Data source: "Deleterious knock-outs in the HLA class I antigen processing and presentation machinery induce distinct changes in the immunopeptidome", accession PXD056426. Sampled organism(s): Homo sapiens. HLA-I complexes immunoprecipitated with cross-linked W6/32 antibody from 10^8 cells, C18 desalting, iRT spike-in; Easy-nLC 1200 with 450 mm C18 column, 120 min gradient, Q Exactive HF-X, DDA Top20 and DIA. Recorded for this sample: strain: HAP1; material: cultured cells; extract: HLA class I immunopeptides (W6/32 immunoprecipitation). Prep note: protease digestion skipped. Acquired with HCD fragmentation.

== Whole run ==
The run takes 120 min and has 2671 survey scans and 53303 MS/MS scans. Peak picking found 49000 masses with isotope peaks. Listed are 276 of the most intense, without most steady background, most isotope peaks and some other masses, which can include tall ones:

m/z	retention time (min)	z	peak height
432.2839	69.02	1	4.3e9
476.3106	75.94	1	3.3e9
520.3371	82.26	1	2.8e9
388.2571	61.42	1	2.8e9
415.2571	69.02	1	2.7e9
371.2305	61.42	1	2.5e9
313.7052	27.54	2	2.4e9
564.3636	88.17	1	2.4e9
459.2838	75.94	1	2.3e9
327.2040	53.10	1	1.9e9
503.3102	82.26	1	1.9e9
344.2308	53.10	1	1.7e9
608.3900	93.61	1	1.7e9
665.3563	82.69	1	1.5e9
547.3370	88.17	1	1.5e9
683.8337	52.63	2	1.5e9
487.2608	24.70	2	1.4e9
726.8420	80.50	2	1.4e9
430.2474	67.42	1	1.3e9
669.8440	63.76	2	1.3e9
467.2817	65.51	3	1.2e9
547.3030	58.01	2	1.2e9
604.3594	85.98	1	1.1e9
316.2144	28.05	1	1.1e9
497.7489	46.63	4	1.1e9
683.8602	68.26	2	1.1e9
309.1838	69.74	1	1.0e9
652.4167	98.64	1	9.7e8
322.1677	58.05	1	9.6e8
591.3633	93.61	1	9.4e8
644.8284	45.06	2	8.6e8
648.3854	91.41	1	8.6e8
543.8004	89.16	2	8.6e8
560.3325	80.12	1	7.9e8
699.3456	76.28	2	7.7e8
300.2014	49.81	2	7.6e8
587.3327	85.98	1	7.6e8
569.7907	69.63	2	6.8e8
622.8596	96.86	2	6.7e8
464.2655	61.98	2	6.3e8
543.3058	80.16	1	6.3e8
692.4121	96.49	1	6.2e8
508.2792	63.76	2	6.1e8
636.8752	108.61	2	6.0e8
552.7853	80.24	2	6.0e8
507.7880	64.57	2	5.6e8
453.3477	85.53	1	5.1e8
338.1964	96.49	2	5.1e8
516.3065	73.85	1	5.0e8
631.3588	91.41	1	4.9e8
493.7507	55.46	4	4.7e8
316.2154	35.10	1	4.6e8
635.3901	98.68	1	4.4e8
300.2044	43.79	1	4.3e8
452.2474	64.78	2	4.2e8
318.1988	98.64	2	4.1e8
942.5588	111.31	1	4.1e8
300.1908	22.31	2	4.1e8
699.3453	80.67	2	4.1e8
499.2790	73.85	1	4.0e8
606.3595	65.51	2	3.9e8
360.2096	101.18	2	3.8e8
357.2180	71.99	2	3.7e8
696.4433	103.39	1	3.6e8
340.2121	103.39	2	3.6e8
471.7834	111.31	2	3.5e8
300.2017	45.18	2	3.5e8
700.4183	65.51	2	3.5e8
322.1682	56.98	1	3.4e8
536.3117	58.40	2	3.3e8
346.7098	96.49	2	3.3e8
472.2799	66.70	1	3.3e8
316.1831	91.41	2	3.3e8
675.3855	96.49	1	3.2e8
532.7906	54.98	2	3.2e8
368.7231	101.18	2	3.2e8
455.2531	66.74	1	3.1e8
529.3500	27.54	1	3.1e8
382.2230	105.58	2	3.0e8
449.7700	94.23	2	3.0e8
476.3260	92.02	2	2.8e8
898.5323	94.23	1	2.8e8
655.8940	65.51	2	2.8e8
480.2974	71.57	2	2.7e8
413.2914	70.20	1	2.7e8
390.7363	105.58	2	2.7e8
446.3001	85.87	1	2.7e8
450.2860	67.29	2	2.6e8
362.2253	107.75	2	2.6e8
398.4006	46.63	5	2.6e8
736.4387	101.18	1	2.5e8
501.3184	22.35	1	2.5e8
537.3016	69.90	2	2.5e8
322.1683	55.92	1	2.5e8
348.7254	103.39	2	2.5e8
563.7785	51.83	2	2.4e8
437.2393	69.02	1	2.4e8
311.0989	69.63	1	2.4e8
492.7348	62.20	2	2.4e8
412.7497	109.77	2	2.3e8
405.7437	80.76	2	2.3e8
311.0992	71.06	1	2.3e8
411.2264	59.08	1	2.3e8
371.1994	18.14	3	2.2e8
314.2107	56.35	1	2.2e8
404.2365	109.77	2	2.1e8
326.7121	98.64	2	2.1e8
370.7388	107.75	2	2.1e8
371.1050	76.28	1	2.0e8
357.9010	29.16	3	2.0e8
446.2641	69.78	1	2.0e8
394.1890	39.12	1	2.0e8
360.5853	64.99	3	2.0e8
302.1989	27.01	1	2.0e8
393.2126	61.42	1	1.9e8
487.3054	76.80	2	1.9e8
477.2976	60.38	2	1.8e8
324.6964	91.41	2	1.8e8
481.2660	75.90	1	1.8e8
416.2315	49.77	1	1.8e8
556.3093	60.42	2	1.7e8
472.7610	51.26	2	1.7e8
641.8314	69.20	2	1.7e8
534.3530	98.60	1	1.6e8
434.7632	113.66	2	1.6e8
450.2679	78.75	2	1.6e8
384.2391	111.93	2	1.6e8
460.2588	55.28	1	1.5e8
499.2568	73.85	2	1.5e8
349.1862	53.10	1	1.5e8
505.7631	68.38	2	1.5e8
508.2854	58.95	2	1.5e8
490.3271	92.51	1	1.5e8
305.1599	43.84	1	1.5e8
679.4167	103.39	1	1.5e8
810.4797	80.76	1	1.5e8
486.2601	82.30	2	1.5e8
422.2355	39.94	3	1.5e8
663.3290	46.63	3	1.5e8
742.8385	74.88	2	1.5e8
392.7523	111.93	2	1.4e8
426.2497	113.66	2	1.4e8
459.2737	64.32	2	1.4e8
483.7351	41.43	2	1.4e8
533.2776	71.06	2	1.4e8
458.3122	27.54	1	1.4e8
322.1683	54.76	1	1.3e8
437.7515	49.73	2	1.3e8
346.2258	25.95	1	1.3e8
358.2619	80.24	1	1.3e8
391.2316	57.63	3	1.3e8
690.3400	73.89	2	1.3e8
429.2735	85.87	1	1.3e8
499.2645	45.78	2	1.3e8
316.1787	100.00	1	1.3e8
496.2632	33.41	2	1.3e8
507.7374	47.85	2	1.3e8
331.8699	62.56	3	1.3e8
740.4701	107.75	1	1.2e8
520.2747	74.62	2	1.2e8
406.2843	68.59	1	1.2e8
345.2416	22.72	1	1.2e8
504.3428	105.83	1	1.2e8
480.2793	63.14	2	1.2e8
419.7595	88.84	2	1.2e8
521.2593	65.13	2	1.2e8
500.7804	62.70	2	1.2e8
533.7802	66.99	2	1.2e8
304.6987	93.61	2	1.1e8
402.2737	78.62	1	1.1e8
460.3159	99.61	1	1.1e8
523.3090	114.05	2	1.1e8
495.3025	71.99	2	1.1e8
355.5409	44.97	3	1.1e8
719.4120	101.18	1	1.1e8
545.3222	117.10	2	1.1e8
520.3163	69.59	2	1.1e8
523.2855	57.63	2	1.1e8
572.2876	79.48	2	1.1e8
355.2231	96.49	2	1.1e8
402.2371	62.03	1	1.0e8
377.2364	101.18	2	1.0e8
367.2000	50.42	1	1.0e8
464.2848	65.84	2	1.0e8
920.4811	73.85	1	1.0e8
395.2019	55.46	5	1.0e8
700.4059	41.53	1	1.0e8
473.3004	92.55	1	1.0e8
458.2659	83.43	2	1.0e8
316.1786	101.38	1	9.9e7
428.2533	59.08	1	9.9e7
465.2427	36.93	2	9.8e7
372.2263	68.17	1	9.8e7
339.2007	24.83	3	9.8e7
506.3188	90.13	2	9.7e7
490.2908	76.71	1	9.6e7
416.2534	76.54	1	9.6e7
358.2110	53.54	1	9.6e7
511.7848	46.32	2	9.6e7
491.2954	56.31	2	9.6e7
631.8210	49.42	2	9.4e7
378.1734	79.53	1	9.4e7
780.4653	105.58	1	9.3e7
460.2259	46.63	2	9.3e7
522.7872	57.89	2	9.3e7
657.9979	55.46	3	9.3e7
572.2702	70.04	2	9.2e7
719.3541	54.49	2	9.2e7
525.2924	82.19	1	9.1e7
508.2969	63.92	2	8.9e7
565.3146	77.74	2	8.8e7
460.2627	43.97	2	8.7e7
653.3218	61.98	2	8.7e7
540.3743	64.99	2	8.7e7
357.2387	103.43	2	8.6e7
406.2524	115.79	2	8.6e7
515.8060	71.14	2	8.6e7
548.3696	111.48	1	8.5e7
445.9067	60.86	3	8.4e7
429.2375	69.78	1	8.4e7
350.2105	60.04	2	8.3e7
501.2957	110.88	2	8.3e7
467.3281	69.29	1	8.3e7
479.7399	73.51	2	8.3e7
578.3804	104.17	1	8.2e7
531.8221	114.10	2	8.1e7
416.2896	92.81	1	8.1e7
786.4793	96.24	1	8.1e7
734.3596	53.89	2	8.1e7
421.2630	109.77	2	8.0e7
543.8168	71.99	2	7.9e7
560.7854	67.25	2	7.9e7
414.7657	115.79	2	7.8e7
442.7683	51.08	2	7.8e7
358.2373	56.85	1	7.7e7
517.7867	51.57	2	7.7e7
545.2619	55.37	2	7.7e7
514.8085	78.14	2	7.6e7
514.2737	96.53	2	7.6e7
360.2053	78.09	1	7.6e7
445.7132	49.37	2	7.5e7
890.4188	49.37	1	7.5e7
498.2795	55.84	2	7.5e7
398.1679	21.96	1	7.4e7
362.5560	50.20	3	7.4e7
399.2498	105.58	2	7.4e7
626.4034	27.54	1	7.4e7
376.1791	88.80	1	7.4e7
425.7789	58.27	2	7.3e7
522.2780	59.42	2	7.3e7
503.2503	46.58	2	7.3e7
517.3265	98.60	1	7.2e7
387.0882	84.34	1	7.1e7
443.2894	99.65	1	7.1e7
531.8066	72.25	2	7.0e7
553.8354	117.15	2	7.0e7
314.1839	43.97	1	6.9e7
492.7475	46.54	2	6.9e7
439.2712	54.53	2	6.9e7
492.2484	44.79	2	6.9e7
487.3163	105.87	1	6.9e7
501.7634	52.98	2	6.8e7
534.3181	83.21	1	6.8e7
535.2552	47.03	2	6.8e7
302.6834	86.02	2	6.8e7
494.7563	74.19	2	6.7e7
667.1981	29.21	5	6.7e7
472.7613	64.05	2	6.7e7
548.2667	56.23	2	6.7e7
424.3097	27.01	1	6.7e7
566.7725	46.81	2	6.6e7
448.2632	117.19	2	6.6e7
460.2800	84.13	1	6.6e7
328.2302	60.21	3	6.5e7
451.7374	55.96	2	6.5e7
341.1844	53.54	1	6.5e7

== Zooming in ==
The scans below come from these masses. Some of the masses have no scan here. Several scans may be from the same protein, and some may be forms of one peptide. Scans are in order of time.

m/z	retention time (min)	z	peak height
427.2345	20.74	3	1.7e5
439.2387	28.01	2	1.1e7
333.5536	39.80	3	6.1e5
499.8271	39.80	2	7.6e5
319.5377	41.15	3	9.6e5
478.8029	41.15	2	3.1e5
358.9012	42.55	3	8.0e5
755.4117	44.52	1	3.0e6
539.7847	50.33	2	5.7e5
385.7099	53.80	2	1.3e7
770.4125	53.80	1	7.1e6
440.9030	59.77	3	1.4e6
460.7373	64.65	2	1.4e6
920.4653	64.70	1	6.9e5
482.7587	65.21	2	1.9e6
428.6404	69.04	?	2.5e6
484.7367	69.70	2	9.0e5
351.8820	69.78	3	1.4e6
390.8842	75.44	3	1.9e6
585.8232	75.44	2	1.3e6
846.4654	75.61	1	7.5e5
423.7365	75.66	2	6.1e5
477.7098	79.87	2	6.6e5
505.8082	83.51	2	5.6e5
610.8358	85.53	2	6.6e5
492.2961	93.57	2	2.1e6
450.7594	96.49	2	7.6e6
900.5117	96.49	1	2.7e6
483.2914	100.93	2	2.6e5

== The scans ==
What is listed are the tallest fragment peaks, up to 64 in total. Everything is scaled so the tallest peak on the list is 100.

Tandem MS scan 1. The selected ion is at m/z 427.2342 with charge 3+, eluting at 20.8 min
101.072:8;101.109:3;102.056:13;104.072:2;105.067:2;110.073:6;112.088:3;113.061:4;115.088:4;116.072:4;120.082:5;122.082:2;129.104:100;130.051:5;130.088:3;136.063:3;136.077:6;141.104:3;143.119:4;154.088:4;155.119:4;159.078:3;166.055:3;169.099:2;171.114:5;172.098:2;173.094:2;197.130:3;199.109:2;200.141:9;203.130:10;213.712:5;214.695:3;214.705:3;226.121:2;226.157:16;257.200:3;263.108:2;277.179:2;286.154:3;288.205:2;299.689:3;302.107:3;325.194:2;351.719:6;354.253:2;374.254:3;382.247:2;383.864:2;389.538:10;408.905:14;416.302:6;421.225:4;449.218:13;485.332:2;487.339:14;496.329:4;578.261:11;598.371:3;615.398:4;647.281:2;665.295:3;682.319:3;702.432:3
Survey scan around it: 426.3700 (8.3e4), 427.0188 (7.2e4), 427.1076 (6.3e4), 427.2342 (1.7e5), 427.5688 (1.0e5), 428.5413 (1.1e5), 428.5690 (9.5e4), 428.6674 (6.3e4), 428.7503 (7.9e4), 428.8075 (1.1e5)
Annotated peaks: y2 288.205; y3 416.302; y4 487.339; y5 615.398; y6 702.432; y6(2+) 351.719; b2 286.154; b3 449.218; b4 578.261; b5 665.295; y3-NH3(2+) 200.141; y5-NH3 598.371; y5-NH3(2+) 299.689; b5-H2O 647.281; imm Q 101.072; imm K 101.109; imm E 102.056; imm R-NH3 112.088; imm Y 136.077
Hits:
1. REYESQAKRL (prob. 99%)
Source protein: Heterogeneous nuclear ribonucleoprotein L-like (HNRNPLL, Q8WVV9)

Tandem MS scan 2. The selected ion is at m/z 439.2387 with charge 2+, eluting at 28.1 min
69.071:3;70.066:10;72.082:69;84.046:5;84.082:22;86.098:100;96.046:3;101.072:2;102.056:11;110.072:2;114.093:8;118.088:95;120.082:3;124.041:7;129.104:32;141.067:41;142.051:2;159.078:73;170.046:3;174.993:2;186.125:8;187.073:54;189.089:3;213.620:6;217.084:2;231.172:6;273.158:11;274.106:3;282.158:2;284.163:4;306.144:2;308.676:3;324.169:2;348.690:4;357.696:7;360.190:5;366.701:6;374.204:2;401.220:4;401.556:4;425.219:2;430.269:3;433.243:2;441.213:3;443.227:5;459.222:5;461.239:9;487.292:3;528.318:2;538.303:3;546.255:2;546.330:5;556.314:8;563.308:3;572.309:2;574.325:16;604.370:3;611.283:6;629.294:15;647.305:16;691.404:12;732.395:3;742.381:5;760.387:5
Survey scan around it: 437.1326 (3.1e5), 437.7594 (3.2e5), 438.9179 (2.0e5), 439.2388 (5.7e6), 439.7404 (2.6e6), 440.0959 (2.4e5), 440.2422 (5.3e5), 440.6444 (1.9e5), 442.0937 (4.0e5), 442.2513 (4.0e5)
Annotated peaks: y1 118.088; y2 231.172; y6 604.370; y7 691.404; b2 187.073; b3 274.106; b5 459.222; b6 546.255; b7 647.305; b8 760.387; b5-H2O 441.213; b7-H2O 629.294; b8-H2O 742.381; a2 159.078; a8 732.395; internal GK 186.125; internal ST 189.089; internal ES 217.084; internal SGK 273.158; internal SGKS 360.190; internal GKST 374.204; internal KSTI 430.269; imm V 72.082; imm E-H2O 84.046; imm K-NH3 84.082; imm L/I 86.098; imm E 102.056
Hits:
1. GESGKSTIV (prob. 99%)
Source protein: Guanine nucleotide-binding protein G(s) subunit alpha isoforms short (GNAS, P63092) (or a close relative)

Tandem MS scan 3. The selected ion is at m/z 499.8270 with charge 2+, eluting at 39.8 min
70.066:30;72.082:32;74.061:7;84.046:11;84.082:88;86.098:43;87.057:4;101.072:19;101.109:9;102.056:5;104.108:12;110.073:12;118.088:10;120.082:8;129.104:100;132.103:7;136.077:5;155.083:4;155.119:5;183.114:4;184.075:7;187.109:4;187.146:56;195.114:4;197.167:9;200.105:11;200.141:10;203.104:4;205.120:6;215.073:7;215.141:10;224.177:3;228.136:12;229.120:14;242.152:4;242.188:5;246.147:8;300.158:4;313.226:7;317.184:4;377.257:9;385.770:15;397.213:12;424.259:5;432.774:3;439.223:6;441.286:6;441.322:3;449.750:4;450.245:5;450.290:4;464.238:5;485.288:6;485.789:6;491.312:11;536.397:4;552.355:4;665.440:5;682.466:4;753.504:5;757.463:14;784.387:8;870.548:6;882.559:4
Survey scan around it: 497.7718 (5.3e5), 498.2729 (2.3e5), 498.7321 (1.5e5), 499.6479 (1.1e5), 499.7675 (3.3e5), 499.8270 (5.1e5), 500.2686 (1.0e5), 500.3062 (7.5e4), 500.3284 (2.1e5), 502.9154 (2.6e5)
Annotated peaks: y1 118.088; y2 246.147; y3 317.184; y7 757.463; y8 870.548; b2 242.188; b3 313.226; b4 441.322; b6 682.466; b7 753.504; b7(2+) 377.257; b8(2+) 441.286; y2-H2O 228.136; y2-NH3 229.120; y3-NH3 300.158; b2-H2O 224.177; b5-H2O 536.397; b6-NH3 665.440; b8-NH3(2+) 432.774; a1 101.109; prec-NH3(2+) 491.312; imm V 72.082; imm Q-NH3 84.046; imm K-NH3 84.082; imm L/I 86.098; imm Q 101.072
Hits:
1. KLAKLQAQV (prob. 99%)
Source protein: Transcription factor BTF3 homolog 4 (BTF3L4, Q96K17) (or a close relative)

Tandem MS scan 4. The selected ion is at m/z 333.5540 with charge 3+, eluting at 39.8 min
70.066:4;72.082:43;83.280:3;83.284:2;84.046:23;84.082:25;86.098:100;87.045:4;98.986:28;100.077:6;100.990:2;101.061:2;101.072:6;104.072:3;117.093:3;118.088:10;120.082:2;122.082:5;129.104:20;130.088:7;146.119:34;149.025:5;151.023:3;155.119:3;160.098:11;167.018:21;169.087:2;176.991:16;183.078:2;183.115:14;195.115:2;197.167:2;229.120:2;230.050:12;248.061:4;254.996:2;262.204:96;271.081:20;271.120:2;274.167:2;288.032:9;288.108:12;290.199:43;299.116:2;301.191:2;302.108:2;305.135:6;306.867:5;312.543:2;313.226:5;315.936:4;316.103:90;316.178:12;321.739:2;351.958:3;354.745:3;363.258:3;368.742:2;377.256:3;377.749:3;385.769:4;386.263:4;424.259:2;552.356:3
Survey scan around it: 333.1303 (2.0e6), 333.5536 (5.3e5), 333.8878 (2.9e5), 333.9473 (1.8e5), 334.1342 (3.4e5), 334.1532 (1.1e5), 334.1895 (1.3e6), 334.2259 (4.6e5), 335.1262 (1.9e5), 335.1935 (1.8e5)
Same neutral mass as scan 3, in a different charge state and at about the same time. Recurring here: that scan's b3, b7(2+) and y1.
Annotated peaks: y1 118.088; b3 313.226; b7(2+) 377.256; y1-H2O 100.077; y2-NH3 229.120; b7-NH3(2+) 368.742; imm V 72.082; imm Q-NH3 84.046; imm K-NH3 84.082; imm L/I 86.098; imm Q 101.072
Hits:
1. KLAKLQAQV (prob. 90%)
Source protein: Transcription factor BTF3 homolog 4 (BTF3L4, Q96K17) (or a close relative)

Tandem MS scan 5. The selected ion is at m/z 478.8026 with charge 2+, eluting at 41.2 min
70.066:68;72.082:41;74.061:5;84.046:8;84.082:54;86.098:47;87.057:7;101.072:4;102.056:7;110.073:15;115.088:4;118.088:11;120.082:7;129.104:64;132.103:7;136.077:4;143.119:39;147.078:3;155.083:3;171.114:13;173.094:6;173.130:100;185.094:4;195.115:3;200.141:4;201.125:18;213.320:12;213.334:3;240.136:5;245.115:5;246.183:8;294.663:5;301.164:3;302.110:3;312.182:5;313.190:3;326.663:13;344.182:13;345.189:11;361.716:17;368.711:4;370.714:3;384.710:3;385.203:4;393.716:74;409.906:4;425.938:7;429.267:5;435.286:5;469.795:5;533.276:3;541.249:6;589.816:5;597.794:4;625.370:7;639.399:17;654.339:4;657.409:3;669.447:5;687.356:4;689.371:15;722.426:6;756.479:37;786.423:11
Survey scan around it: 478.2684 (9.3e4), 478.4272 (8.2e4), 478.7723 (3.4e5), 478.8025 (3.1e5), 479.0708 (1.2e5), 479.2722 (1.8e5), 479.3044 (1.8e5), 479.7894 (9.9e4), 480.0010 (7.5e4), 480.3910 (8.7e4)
Annotated peaks: y1 118.088; y2 246.183; y6 669.447; y7 756.479; y8(2+) 435.286; b2 201.125; a2 173.130; prec-H2O(2+) 469.795; internal SGR 301.164; imm P 70.066; imm V 72.082; imm K-NH3 84.082; imm L/I 86.098
Hits:
1. SLSGRPLKV (prob. 99%)
Source protein: Heterogeneous nuclear ribonucleoprotein M (HNRNPM, P52272)

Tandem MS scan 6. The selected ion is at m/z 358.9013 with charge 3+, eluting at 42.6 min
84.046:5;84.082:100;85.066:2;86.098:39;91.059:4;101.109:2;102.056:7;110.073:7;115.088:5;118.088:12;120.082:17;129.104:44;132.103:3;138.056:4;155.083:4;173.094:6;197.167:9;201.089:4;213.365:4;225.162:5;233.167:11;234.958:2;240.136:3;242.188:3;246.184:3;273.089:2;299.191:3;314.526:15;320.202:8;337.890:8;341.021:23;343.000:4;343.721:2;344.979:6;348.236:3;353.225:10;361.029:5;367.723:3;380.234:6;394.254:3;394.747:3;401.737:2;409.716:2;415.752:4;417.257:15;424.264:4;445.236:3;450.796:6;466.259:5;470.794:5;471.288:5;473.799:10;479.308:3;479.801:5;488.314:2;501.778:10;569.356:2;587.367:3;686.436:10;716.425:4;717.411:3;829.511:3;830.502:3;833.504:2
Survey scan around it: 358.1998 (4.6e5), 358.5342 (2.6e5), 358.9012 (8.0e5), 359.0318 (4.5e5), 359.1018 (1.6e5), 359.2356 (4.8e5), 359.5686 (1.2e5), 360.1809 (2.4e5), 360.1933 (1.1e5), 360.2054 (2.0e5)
Annotated peaks: y1 118.088; y6 686.436; y6(2+) 343.721; y7 833.504; y7(2+) 417.257; y8(2+) 473.799; b2 242.188; b8(2+) 479.308; b2-NH3 225.162; b8-NH3(2+) 470.794; a1 101.109; prec-NH3(3+) 353.225; imm K-NH3 84.082; imm L/I 86.098; imm F 120.082; b8-NH3(2+) 13C 471.288
Hits:
1. KLFGKRLNV (prob. 99%)
Source protein: Heterogeneous nuclear ribonucleoprotein L-like (HNRNPLL, Q8WVV9)

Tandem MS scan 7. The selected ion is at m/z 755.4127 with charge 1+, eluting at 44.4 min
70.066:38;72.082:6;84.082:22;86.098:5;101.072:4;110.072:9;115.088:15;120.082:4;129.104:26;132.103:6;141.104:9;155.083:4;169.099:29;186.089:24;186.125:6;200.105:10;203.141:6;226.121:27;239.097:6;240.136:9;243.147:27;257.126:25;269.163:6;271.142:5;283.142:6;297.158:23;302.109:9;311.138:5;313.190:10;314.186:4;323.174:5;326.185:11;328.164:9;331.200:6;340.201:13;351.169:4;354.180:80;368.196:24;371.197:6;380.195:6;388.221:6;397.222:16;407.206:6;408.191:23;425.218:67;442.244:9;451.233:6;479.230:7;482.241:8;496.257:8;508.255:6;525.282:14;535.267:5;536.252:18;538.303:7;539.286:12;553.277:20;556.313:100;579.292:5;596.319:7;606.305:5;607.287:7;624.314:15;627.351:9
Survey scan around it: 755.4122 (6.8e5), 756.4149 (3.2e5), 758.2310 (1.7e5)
Annotated peaks: y1 132.103; y2 203.141; y3 331.200; y4 388.221; y6 556.313; y7 627.351; b3 200.105; b4 297.158; b5 368.196; b6 425.218; b7 553.277; b8 624.314; y3-H2O 313.190; y4-NH3 371.197; y6-NH3 539.286; b6-H2O 407.206; b7-H2O 535.267; b7-NH3 536.252; b8-H2O 606.305; b8-NH3 607.287; a2 101.072; a4 269.163; a5 340.201; a6 397.222; a7 525.282; a8 596.319; internal AP-CO 141.104; internal AP 169.099; internal GQ 186.089; internal GAP 226.121; internal APA 240.136; internal AGQ 257.126; internal AGQA 328.164; internal PAGQ 354.180; imm P 70.066; imm L/I 86.098
Hits:
1. AGAPAGQAL (prob. 70%)
2. PGAAGAQAL (prob. 15%)
3. QAPQQAL (prob. 10%)
More than one sequence is compatible with the scan.
Source protein: X-box-binding protein 1 (XBP1, P17861), if the peptide is right

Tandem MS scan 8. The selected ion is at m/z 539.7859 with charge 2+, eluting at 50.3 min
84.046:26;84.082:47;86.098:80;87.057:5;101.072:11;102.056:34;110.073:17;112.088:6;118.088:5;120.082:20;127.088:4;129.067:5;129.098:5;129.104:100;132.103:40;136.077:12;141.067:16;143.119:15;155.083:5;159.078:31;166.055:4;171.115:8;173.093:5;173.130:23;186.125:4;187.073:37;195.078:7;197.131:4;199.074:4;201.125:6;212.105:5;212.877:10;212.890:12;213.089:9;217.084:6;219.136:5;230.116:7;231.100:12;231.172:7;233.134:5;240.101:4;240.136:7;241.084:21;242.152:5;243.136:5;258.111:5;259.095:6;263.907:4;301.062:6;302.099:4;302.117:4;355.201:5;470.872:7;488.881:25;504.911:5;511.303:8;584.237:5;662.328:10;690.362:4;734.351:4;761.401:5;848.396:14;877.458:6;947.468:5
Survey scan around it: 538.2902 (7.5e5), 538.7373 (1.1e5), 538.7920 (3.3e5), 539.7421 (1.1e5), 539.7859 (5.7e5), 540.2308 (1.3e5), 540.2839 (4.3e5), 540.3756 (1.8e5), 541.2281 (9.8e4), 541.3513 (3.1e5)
Annotated peaks: y1 132.103; y2 231.172; b2 187.073; b3 258.111; b7 734.351; b8 848.396; b9 947.468; b3-H2O 240.101; a2 159.078; a3 230.116; imm E-H2O 84.046; imm K-NH3 84.082; imm L/I 86.098; imm N 87.057; imm Q 101.072; imm E 102.056; imm Y 136.077
Hits:
1. GEAGQKYNVL (prob. 99%)
Source protein: Mediator of RNA polymerase II transcription subunit 13 (MED13, Q9UHV7)

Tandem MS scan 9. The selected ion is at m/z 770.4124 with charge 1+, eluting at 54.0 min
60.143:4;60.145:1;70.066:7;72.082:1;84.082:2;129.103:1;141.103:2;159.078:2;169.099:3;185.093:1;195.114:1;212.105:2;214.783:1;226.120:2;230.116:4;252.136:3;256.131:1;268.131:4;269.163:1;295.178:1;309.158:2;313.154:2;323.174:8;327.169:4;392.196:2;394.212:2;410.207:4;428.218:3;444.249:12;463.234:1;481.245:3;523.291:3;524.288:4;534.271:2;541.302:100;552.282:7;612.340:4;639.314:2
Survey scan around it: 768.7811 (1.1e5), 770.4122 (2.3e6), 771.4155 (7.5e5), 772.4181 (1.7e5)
Annotated peaks: y5 444.249; y6 541.302; y7 612.340; b2 159.078; b3 230.116; b4 327.169; b6 481.245; b7 552.282; b8 639.314; y6-H2O 523.291; b4-H2O 309.158; b6-H2O 463.234; b7-H2O 534.271; a7 524.288; internal AP-CO 141.103; internal AP 169.099; internal PP 195.114; internal PGA 226.120; internal PPG 252.136; internal PGAS 313.154; internal APPG 323.174; internal PPGAS 410.207; imm P 70.066
Hits:
1. SAAPPGASL (prob. 99%)
Source protein: Androgen receptor (AR, P10275)

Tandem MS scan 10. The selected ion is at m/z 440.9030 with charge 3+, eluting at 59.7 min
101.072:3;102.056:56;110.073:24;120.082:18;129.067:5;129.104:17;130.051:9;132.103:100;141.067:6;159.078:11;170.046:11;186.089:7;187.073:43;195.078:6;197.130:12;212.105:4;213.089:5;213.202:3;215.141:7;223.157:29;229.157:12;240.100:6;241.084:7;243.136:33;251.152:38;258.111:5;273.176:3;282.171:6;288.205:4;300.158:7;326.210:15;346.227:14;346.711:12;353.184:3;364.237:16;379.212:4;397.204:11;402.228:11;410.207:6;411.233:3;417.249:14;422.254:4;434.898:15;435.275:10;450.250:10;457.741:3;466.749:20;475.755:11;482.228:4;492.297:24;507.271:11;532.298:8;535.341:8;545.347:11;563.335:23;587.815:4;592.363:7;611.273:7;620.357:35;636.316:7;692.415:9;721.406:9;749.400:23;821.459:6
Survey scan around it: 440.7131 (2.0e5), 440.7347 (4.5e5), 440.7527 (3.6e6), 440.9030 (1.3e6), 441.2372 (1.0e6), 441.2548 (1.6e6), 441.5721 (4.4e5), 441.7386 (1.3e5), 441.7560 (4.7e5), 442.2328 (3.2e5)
Annotated peaks: y1 132.103; y2 288.205; y3 417.249; y4 545.347; y4(2+) 273.176; y5 692.415; y5(2+) 346.711; y6 821.459; y6(2+) 411.233; y7(2+) 475.755; y8(2+) 532.298; b2 258.111; y6-H2O(2+) 402.228; y7-H2O(2+) 466.749; y9-H2O(2+) 587.815; b2-H2O 240.100; b2-NH3 241.084; b3-H2O 353.184; b4-H2O 482.228; b5-H2O 611.273; a1 101.072; prec-H2O(3+) 434.898; imm E 102.056; imm F 120.082
Hits:
1. QEIEEFKERL (prob. 99%)
Source protein: Protein PET100 homolog, mitochondrial (PET100, P0DJ07)

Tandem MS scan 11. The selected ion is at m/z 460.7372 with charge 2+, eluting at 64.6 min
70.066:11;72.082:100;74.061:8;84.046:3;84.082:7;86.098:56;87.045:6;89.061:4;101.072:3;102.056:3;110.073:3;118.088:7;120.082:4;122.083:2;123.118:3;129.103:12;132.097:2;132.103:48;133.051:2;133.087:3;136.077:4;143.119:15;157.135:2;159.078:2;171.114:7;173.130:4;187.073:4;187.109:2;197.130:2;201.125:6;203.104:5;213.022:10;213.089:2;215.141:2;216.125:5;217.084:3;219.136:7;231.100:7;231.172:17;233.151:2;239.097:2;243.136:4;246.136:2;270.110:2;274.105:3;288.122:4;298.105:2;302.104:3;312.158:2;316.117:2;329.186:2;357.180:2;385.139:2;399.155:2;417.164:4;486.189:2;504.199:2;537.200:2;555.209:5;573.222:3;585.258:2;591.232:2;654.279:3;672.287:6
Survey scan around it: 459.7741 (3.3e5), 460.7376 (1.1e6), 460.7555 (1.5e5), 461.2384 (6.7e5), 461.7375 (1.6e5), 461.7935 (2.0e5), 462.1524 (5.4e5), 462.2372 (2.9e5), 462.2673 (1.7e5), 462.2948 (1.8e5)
Annotated peaks: y1 132.103; y2 231.172; b2 231.100; b3 288.122; b4 417.164; b5 504.199; b6 591.232; b2-H2O 213.089; b3-H2O 270.110; b4-H2O 399.155; b5-H2O 486.189; b6-H2O 573.222; b7-H2O 672.287; a1 74.061; a2 203.104; internal EG-CO 159.078; internal EG 187.073; internal SV 187.109; internal ES 217.084; internal GES 274.105; internal EGE-H2O 298.105; internal EGE 316.117; imm V 72.082; imm E-H2O 84.046; imm L/I 86.098; imm E 102.056
Hits:
1. TEGESSVVL (prob. 99%)
Source protein: Integrator complex assembly factor BRAT1 (BRAT1, Q6PJG6)

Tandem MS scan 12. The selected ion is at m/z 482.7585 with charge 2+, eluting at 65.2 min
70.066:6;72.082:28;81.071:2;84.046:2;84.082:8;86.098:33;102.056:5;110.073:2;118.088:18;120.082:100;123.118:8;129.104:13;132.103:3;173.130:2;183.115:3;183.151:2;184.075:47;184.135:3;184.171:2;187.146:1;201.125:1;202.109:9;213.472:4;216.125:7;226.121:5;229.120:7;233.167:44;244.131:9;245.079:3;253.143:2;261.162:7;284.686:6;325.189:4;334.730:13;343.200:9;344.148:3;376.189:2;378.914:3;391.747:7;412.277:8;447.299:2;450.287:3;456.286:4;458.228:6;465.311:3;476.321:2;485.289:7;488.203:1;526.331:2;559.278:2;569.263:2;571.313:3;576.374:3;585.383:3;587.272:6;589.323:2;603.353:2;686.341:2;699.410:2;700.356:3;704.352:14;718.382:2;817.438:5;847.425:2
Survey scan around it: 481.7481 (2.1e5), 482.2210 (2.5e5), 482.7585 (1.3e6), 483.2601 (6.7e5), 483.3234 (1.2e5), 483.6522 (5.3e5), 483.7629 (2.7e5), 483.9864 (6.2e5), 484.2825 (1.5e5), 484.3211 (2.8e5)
Annotated peaks: y1 118.088; y5 589.323; y6 704.352; y7 817.438; b2 261.162; b3 376.189; b5 603.353; b6 718.382; b7 847.425; y2-H2O 229.120; y3-H2O 344.148; y5-H2O 571.313; y6-H2O 686.341; b4-NH3(2+) 244.131; a2 233.167; internal DE 245.079; internal DKV 343.200; internal LDKV 456.286; internal DKVD 458.228; imm V 72.082; imm E-H2O 84.046; imm K-NH3 84.082; imm L/I 86.098; imm E 102.056; imm F 120.082
Hits:
1. FLDKVDEV (prob. 99%)
Source protein: Long-chain fatty acid transport protein 2 (SLC27A2, O14975)

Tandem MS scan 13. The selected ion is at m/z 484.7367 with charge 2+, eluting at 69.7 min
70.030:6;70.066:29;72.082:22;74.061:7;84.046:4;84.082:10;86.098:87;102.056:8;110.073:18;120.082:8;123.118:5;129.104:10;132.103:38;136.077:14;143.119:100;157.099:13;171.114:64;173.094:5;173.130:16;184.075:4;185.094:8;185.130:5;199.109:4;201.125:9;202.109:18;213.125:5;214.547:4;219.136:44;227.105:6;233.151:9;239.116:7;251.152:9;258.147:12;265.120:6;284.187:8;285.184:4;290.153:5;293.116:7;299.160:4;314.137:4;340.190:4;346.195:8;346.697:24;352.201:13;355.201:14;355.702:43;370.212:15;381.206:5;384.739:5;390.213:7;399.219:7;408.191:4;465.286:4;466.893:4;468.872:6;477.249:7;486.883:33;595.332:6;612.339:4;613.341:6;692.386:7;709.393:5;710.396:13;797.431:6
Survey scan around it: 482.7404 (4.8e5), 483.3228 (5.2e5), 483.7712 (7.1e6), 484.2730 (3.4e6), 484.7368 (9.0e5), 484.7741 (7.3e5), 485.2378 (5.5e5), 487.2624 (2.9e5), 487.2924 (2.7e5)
Annotated peaks: no assignments
Hits: unidentified

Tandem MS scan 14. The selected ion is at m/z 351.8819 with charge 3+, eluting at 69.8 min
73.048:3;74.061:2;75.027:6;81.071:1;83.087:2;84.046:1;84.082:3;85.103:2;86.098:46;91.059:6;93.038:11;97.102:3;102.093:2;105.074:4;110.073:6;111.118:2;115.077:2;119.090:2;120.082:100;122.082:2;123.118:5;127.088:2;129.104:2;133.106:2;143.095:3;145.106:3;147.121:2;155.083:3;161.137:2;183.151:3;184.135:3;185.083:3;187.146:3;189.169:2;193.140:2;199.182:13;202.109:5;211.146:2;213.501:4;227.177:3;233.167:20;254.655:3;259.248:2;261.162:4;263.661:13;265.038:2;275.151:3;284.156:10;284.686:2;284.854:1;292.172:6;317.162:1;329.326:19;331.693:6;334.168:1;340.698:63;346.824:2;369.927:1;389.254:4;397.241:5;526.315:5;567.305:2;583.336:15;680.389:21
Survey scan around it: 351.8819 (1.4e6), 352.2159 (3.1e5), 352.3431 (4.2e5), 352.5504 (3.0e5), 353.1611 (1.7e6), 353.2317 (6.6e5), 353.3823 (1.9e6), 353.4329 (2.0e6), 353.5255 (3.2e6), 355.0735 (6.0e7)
Annotated peaks: y3 389.254; y4 526.315; y4(2+) 263.661; y5 583.336; y5(2+) 292.172; y6 680.389; y6(2+) 340.698; y7(2+) 397.241; b2 261.162; y4-H2O(2+) 254.655; y6-H2O(2+) 331.693; a2 233.167; internal PG-CO 127.088; internal PG 155.083; internal LP-CO 183.151; internal LL-CO 199.182; internal LP 211.146; internal LL 227.177; imm T 74.061; imm L/I 86.098; imm H 110.073; imm F 120.082
Hits:
1. FLLPGHTRL (prob. 99%)
Source protein: T-complex protein 11-like protein 1 (TCP11L1, Q9NUJ3)

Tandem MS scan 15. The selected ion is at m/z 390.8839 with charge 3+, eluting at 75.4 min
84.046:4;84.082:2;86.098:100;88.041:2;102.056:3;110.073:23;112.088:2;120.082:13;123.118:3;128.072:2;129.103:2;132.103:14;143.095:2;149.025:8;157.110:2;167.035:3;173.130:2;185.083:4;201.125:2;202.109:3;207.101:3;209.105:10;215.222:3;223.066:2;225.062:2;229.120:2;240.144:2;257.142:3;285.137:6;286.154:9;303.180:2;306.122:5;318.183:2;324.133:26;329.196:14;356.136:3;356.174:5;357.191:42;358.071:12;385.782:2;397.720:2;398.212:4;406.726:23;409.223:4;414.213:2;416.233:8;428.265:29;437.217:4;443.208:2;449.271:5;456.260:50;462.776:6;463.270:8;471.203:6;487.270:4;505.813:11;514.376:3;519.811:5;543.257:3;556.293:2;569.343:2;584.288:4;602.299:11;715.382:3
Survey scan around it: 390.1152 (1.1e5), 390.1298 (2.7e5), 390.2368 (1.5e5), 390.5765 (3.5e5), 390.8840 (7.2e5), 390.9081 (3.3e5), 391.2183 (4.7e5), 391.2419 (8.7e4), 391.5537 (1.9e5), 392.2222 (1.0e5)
Annotated peaks: y1 132.103; y3 416.233; y4 487.270; y5 602.299; y6 715.382; b2 286.154; b3 357.191; b4 456.260; b5 569.343; y5-H2O 584.288; a3 329.196; a4 428.265; internal LD-CO 201.125; internal AH 209.105; internal LD 229.120; internal HF-CO 257.142; internal HF 285.137; internal DAH 324.133; internal AHF 356.174; internal LDAH 437.217; internal DAHF 471.203; imm E-H2O 84.046; imm L/I 86.098; imm D 88.041; imm E 102.056; imm H 110.073; imm R-NH3 112.088; imm F 120.082
Hits:
1. REAVLDAHFL (prob. 99%)
Source protein: Non-structural maintenance of chromosomes element 4 homolog A (NSMCE4A, Q9NXX6)

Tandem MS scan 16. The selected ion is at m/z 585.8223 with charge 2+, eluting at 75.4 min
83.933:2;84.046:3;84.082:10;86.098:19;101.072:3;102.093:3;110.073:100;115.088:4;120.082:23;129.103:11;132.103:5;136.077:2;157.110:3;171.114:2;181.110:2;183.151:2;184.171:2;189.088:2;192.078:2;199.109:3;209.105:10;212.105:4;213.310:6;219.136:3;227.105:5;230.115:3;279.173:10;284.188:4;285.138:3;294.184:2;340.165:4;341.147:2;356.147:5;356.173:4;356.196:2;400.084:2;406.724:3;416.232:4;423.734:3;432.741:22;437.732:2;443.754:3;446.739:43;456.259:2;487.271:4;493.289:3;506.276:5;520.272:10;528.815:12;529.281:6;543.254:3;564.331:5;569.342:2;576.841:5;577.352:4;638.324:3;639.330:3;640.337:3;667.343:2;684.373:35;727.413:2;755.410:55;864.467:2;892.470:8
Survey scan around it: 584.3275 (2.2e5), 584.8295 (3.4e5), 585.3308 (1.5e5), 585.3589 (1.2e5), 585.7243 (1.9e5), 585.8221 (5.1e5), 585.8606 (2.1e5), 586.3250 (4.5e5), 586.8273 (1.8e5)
Same neutral mass as scan 15, in a different charge state and at about the same time. The peaks in common include that scan's b4, b5, y1, y3 and y4.
Annotated peaks: y1 132.103; y2 279.173; y3 416.232; y4 487.271; b4 456.259; b5 569.342; b6 684.373; b7 755.410; b8 892.470; b8(2+) 446.739; b9(2+) 520.272; b3-NH3 340.165; b6-NH3 667.343; b8-H2O(2+) 437.732; a7 727.413; a8 864.467; internal AV 171.114; internal AH-CO 181.110; internal AH 209.105; internal HF 285.138; internal AHF 356.173; imm E-H2O 84.046; imm L/I 86.098; imm H 110.073; imm F 120.082
Hits:
1. REAVLDAHFL (prob. 99%)
Source protein: Non-structural maintenance of chromosomes element 4 homolog A (NSMCE4A, Q9NXX6)

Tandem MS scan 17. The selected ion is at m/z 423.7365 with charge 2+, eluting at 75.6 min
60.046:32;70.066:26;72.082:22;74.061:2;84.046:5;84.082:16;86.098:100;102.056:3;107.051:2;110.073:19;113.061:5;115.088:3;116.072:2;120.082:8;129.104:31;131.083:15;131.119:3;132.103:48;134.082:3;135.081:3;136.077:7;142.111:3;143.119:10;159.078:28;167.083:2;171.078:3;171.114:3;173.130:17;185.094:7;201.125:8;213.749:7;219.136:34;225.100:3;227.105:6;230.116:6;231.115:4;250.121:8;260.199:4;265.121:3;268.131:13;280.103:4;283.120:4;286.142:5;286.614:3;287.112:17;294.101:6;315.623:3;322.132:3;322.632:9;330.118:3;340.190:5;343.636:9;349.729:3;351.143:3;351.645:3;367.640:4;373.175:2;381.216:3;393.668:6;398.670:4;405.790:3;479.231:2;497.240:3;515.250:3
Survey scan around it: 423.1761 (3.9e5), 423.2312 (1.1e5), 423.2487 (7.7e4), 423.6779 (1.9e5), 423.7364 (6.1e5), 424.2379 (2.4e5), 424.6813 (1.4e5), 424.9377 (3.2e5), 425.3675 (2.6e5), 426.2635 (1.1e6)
Annotated peaks: y1 132.103; y2 219.136; b2 159.078; b3 230.116; b6 515.250; y2-H2O 201.125; b6-H2O 497.240; a1 60.046; a2 131.083; internal PS-H2O 167.083; internal PS 185.094; internal PST-H2O 268.131; internal PST 286.142; imm P 70.066; imm T 74.061; imm L/I 86.098
Hits:
1. SAAPSTLSL (prob. 98%)
Source protein: Androgen receptor (AR, P10275)

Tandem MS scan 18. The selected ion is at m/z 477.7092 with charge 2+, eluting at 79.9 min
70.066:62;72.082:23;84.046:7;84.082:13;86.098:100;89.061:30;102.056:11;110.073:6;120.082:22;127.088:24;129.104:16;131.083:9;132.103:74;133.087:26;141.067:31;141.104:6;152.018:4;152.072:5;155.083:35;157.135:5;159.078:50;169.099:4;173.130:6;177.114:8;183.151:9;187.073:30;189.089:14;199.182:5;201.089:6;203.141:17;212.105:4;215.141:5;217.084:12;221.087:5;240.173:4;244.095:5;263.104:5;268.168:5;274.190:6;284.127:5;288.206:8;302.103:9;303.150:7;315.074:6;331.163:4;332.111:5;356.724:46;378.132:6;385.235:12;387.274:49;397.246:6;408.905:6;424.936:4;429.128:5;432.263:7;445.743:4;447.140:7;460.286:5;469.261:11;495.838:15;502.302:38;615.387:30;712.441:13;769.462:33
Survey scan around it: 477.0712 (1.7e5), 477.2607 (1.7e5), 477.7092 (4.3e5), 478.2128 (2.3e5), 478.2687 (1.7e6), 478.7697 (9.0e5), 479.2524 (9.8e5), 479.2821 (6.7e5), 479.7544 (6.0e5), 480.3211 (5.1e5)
Annotated peaks: y1 132.103; y2 203.141; b2 217.084; b3 332.111; b4 447.140; b4-H2O 429.128; a2 189.089; internal DDF 378.132; imm E-H2O 84.046; imm L/I 86.098; imm E 102.056; imm F 120.082
Hits:
1. SEDDFASAL (prob. 99%)
Source protein: Tetratricopeptide repeat protein 14 (TTC14, Q96N46)
Likely also present: GEGPLDVRL [z=2] - b2 187.073; b3 244.095; y2 288.206; y3 387.274; y4 502.302; y5 615.387; y6 712.441; y7 769.462

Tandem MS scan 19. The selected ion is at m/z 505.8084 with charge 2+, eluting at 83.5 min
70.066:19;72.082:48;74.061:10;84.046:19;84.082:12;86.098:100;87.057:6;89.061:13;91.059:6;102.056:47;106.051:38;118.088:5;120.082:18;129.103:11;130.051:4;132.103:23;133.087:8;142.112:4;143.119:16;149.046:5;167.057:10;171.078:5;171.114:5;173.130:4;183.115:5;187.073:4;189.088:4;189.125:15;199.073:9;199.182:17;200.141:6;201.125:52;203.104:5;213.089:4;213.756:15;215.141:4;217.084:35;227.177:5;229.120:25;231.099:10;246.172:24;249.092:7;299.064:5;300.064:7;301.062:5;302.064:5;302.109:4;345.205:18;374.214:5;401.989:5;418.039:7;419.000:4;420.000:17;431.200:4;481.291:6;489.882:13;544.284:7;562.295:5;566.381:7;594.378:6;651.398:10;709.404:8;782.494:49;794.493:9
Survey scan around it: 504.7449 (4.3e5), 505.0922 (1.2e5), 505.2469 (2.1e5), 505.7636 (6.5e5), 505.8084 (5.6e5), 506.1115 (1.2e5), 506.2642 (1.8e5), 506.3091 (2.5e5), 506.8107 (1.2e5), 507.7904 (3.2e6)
Annotated peaks: y1 132.103; y2 189.125; y7 782.494; b2 229.120; b6 709.404; y2-H2O 171.114; a2 201.125; internal PRIN 481.291; internal PRINI 594.378; internal PRINIG 651.398; imm P 70.066; imm V 72.082; imm E-H2O 84.046; imm L/I 86.098; imm N 87.057; imm E 102.056
Hits:
1. VEPRINIGL (prob. 98%)
Source protein: Transcriptional-regulating factor 1 (TRERF1, Q96PN7)

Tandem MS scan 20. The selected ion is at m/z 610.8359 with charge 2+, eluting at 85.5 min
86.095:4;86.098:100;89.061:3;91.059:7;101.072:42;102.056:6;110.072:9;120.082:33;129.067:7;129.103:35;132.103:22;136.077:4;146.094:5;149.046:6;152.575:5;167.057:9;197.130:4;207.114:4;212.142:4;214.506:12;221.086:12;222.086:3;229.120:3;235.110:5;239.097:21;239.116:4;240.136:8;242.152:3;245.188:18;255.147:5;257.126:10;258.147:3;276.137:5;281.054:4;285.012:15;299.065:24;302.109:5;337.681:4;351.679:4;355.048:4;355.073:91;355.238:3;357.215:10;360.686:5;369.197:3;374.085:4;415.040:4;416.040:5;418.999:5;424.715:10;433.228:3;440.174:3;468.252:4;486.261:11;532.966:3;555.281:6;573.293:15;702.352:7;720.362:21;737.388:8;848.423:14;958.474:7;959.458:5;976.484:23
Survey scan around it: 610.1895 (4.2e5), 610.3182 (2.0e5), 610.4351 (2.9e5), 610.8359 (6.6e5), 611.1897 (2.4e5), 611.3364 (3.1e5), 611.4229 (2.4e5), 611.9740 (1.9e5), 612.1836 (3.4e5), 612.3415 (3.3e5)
Annotated peaks: y1 132.103; y2 245.188; b2 258.147; b3 357.215; b4 486.261; b5 573.293; b6 720.362; b6(2+) 360.686; b7 848.423; b7(2+) 424.715; b8 976.484; y3-H2O 355.238; b2-H2O 240.136; b4-H2O 468.252; b5-H2O 555.281; b6-H2O 702.352; b6-H2O(2+) 351.679; b8-H2O 958.474; b8-NH3 959.458; internal SF-CO 207.114; internal EV 229.120; internal SF 235.110; internal QL 242.152; internal QQ 257.126; internal FQ 276.137; imm L/I 86.098; imm Q 101.072; imm E 102.056; imm F 120.082
Hits:
1. KEVESFQQLL (prob. 99%)
Source protein: Vacuolar protein sorting-associated protein 52 homolog (VPS52, Q8N1B4)

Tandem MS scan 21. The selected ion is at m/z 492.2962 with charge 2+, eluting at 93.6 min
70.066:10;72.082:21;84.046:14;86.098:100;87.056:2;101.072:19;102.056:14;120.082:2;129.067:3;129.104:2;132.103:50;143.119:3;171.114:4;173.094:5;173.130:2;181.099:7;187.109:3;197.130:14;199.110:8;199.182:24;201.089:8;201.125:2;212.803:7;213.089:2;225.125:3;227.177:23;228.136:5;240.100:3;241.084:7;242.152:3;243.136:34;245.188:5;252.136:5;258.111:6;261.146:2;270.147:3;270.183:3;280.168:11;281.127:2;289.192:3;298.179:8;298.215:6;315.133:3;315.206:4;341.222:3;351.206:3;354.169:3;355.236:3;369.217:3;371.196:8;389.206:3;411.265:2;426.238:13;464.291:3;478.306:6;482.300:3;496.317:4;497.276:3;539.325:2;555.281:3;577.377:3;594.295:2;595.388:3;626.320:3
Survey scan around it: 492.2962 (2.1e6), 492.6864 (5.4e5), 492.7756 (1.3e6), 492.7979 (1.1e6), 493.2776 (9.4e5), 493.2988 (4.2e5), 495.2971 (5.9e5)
Annotated peaks: no assignments
Hits: unassigned

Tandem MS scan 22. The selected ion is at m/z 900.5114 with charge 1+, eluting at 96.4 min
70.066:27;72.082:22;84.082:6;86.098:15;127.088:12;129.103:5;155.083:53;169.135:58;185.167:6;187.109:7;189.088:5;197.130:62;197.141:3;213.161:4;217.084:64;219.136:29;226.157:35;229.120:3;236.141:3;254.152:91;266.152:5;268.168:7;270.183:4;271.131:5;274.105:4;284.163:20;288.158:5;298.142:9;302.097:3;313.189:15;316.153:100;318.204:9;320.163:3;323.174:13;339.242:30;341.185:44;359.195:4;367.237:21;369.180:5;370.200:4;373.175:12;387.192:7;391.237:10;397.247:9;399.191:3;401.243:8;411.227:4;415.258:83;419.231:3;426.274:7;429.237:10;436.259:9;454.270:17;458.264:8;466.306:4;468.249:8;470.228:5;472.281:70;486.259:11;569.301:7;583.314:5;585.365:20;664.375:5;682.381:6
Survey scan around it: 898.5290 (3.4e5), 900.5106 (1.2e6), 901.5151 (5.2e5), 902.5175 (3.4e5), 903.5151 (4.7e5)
Annotated peaks: y2 219.136; y3 318.204; y4 415.258; y5 472.281; y6 585.365; b2 217.084; b3 316.153; b4 429.237; b5 486.259; b6 583.314; b7 682.381; y4-H2O 397.247; y5-H2O 454.270; b4-H2O 411.227; b5-H2O 468.249; b7-H2O 664.375; a2 189.088; a3 288.158; a4 401.243; a5 458.264; internal GP-CO 127.088; internal GP 155.083; internal PV-CO 169.135; internal VI-CO 185.167; internal VS 187.109; internal PV 197.130; internal VI 213.161; internal EV 229.120; internal GPV 254.152; internal PVS-H2O 266.152; internal IGP 268.168; internal VIG 270.183; internal PVS 284.163; internal GPVS 341.185; internal VIGP 367.237; imm P 70.066; imm V 72.082; imm L/I 86.098
Hits:
1. SEVIGPVSL (prob. 99%)
Source protein: DNA excision repair protein ERCC-5 (ERCC5, P28715)

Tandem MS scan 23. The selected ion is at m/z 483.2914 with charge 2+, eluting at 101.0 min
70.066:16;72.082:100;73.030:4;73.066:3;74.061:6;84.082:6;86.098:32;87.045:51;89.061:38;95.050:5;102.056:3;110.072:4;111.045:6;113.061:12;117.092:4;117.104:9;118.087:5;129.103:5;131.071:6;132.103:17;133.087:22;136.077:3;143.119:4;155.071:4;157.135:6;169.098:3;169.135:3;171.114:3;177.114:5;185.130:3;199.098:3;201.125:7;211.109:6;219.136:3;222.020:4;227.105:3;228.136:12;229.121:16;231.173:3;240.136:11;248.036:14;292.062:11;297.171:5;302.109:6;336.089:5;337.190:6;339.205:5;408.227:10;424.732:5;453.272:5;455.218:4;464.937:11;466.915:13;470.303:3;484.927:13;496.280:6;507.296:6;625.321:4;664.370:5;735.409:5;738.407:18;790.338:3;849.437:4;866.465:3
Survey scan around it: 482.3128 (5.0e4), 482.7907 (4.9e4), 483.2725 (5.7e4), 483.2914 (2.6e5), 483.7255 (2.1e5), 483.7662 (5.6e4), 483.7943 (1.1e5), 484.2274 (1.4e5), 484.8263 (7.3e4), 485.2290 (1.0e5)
Annotated peaks: y1 132.103; y2 231.173; y5 470.303; b2 229.121; b5 496.280; b7 664.370; b8 735.409; b2-H2O 211.109; a2 201.125; internal APA 240.136; internal PAPA 337.190; internal PAAV 339.205; internal PAPAA 408.227; internal PAPAAV 507.296; imm P 70.066; imm V 72.082; imm L/I 86.098; imm E 102.056
Hits:
1. VEVPAPAAVL (prob. 99%)
Source protein: Methylated-DNA--protein-cysteine methyltransferase (MGMT, P16455)

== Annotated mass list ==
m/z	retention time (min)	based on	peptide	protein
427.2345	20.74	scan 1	REYESQAKRL	HNRNPLL
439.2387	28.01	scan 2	GESGKSTIV	GNAS (or a close relative)
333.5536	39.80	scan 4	KLAKLQAQV	BTF3L4 (or a close relative)
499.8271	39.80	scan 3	KLAKLQAQV	BTF3L4 (or a close relative)
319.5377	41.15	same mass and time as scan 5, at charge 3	SLSGRPLKV	HNRNPM
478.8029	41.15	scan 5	SLSGRPLKV	HNRNPM
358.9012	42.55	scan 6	KLFGKRLNV	HNRNPLL
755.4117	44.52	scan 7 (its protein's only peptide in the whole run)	AGAPAGQAL (uncertain)	XBP1, if the peptide is right (rests on one peptide)
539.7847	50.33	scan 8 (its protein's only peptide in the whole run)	GEAGQKYNVL	MED13 (rests on one peptide)
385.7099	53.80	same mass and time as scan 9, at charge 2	SAAPPGASL	AR
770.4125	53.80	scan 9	SAAPPGASL	AR
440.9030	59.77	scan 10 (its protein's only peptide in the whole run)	QEIEEFKERL	PET100 (rests on one peptide)
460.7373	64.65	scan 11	TEGESSVVL	BRAT1
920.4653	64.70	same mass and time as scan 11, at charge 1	TEGESSVVL	BRAT1
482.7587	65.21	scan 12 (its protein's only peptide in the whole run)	FLDKVDEV	SLC27A2 (rests on one peptide)
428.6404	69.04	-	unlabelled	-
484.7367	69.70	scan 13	unlabelled	-
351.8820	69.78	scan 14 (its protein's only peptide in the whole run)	FLLPGHTRL	TCP11L1 (rests on one peptide)
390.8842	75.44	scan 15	REAVLDAHFL	NSMCE4A
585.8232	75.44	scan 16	REAVLDAHFL	NSMCE4A
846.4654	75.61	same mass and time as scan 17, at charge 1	SAAPSTLSL	AR
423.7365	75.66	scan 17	SAAPSTLSL	AR
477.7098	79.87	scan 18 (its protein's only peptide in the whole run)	SEDDFASAL	TTC14 (rests on one peptide)
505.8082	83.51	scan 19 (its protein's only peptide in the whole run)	VEPRINIGL	TRERF1 (rests on one peptide)
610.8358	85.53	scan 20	KEVESFQQLL	VPS52
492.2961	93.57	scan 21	unlabelled	-
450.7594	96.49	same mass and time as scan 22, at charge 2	SEVIGPVSL	ERCC5
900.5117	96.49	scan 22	SEVIGPVSL	ERCC5
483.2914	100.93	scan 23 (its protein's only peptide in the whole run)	VEVPAPAAVL	MGMT (rests on one peptide)

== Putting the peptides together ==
- Scans 1 and 6: 2 peptides of Heterogeneous nuclear ribonucleoprotein L-like (HNRNPLL, Q8WVV9). These scans cover residues 16-25 and 396-404 of its 542 residues.
- Scans 9 and 17: 2 peptides of Androgen receptor (AR, P10275). These scans cover residues 46-54 and 158-166 of its 920 residues.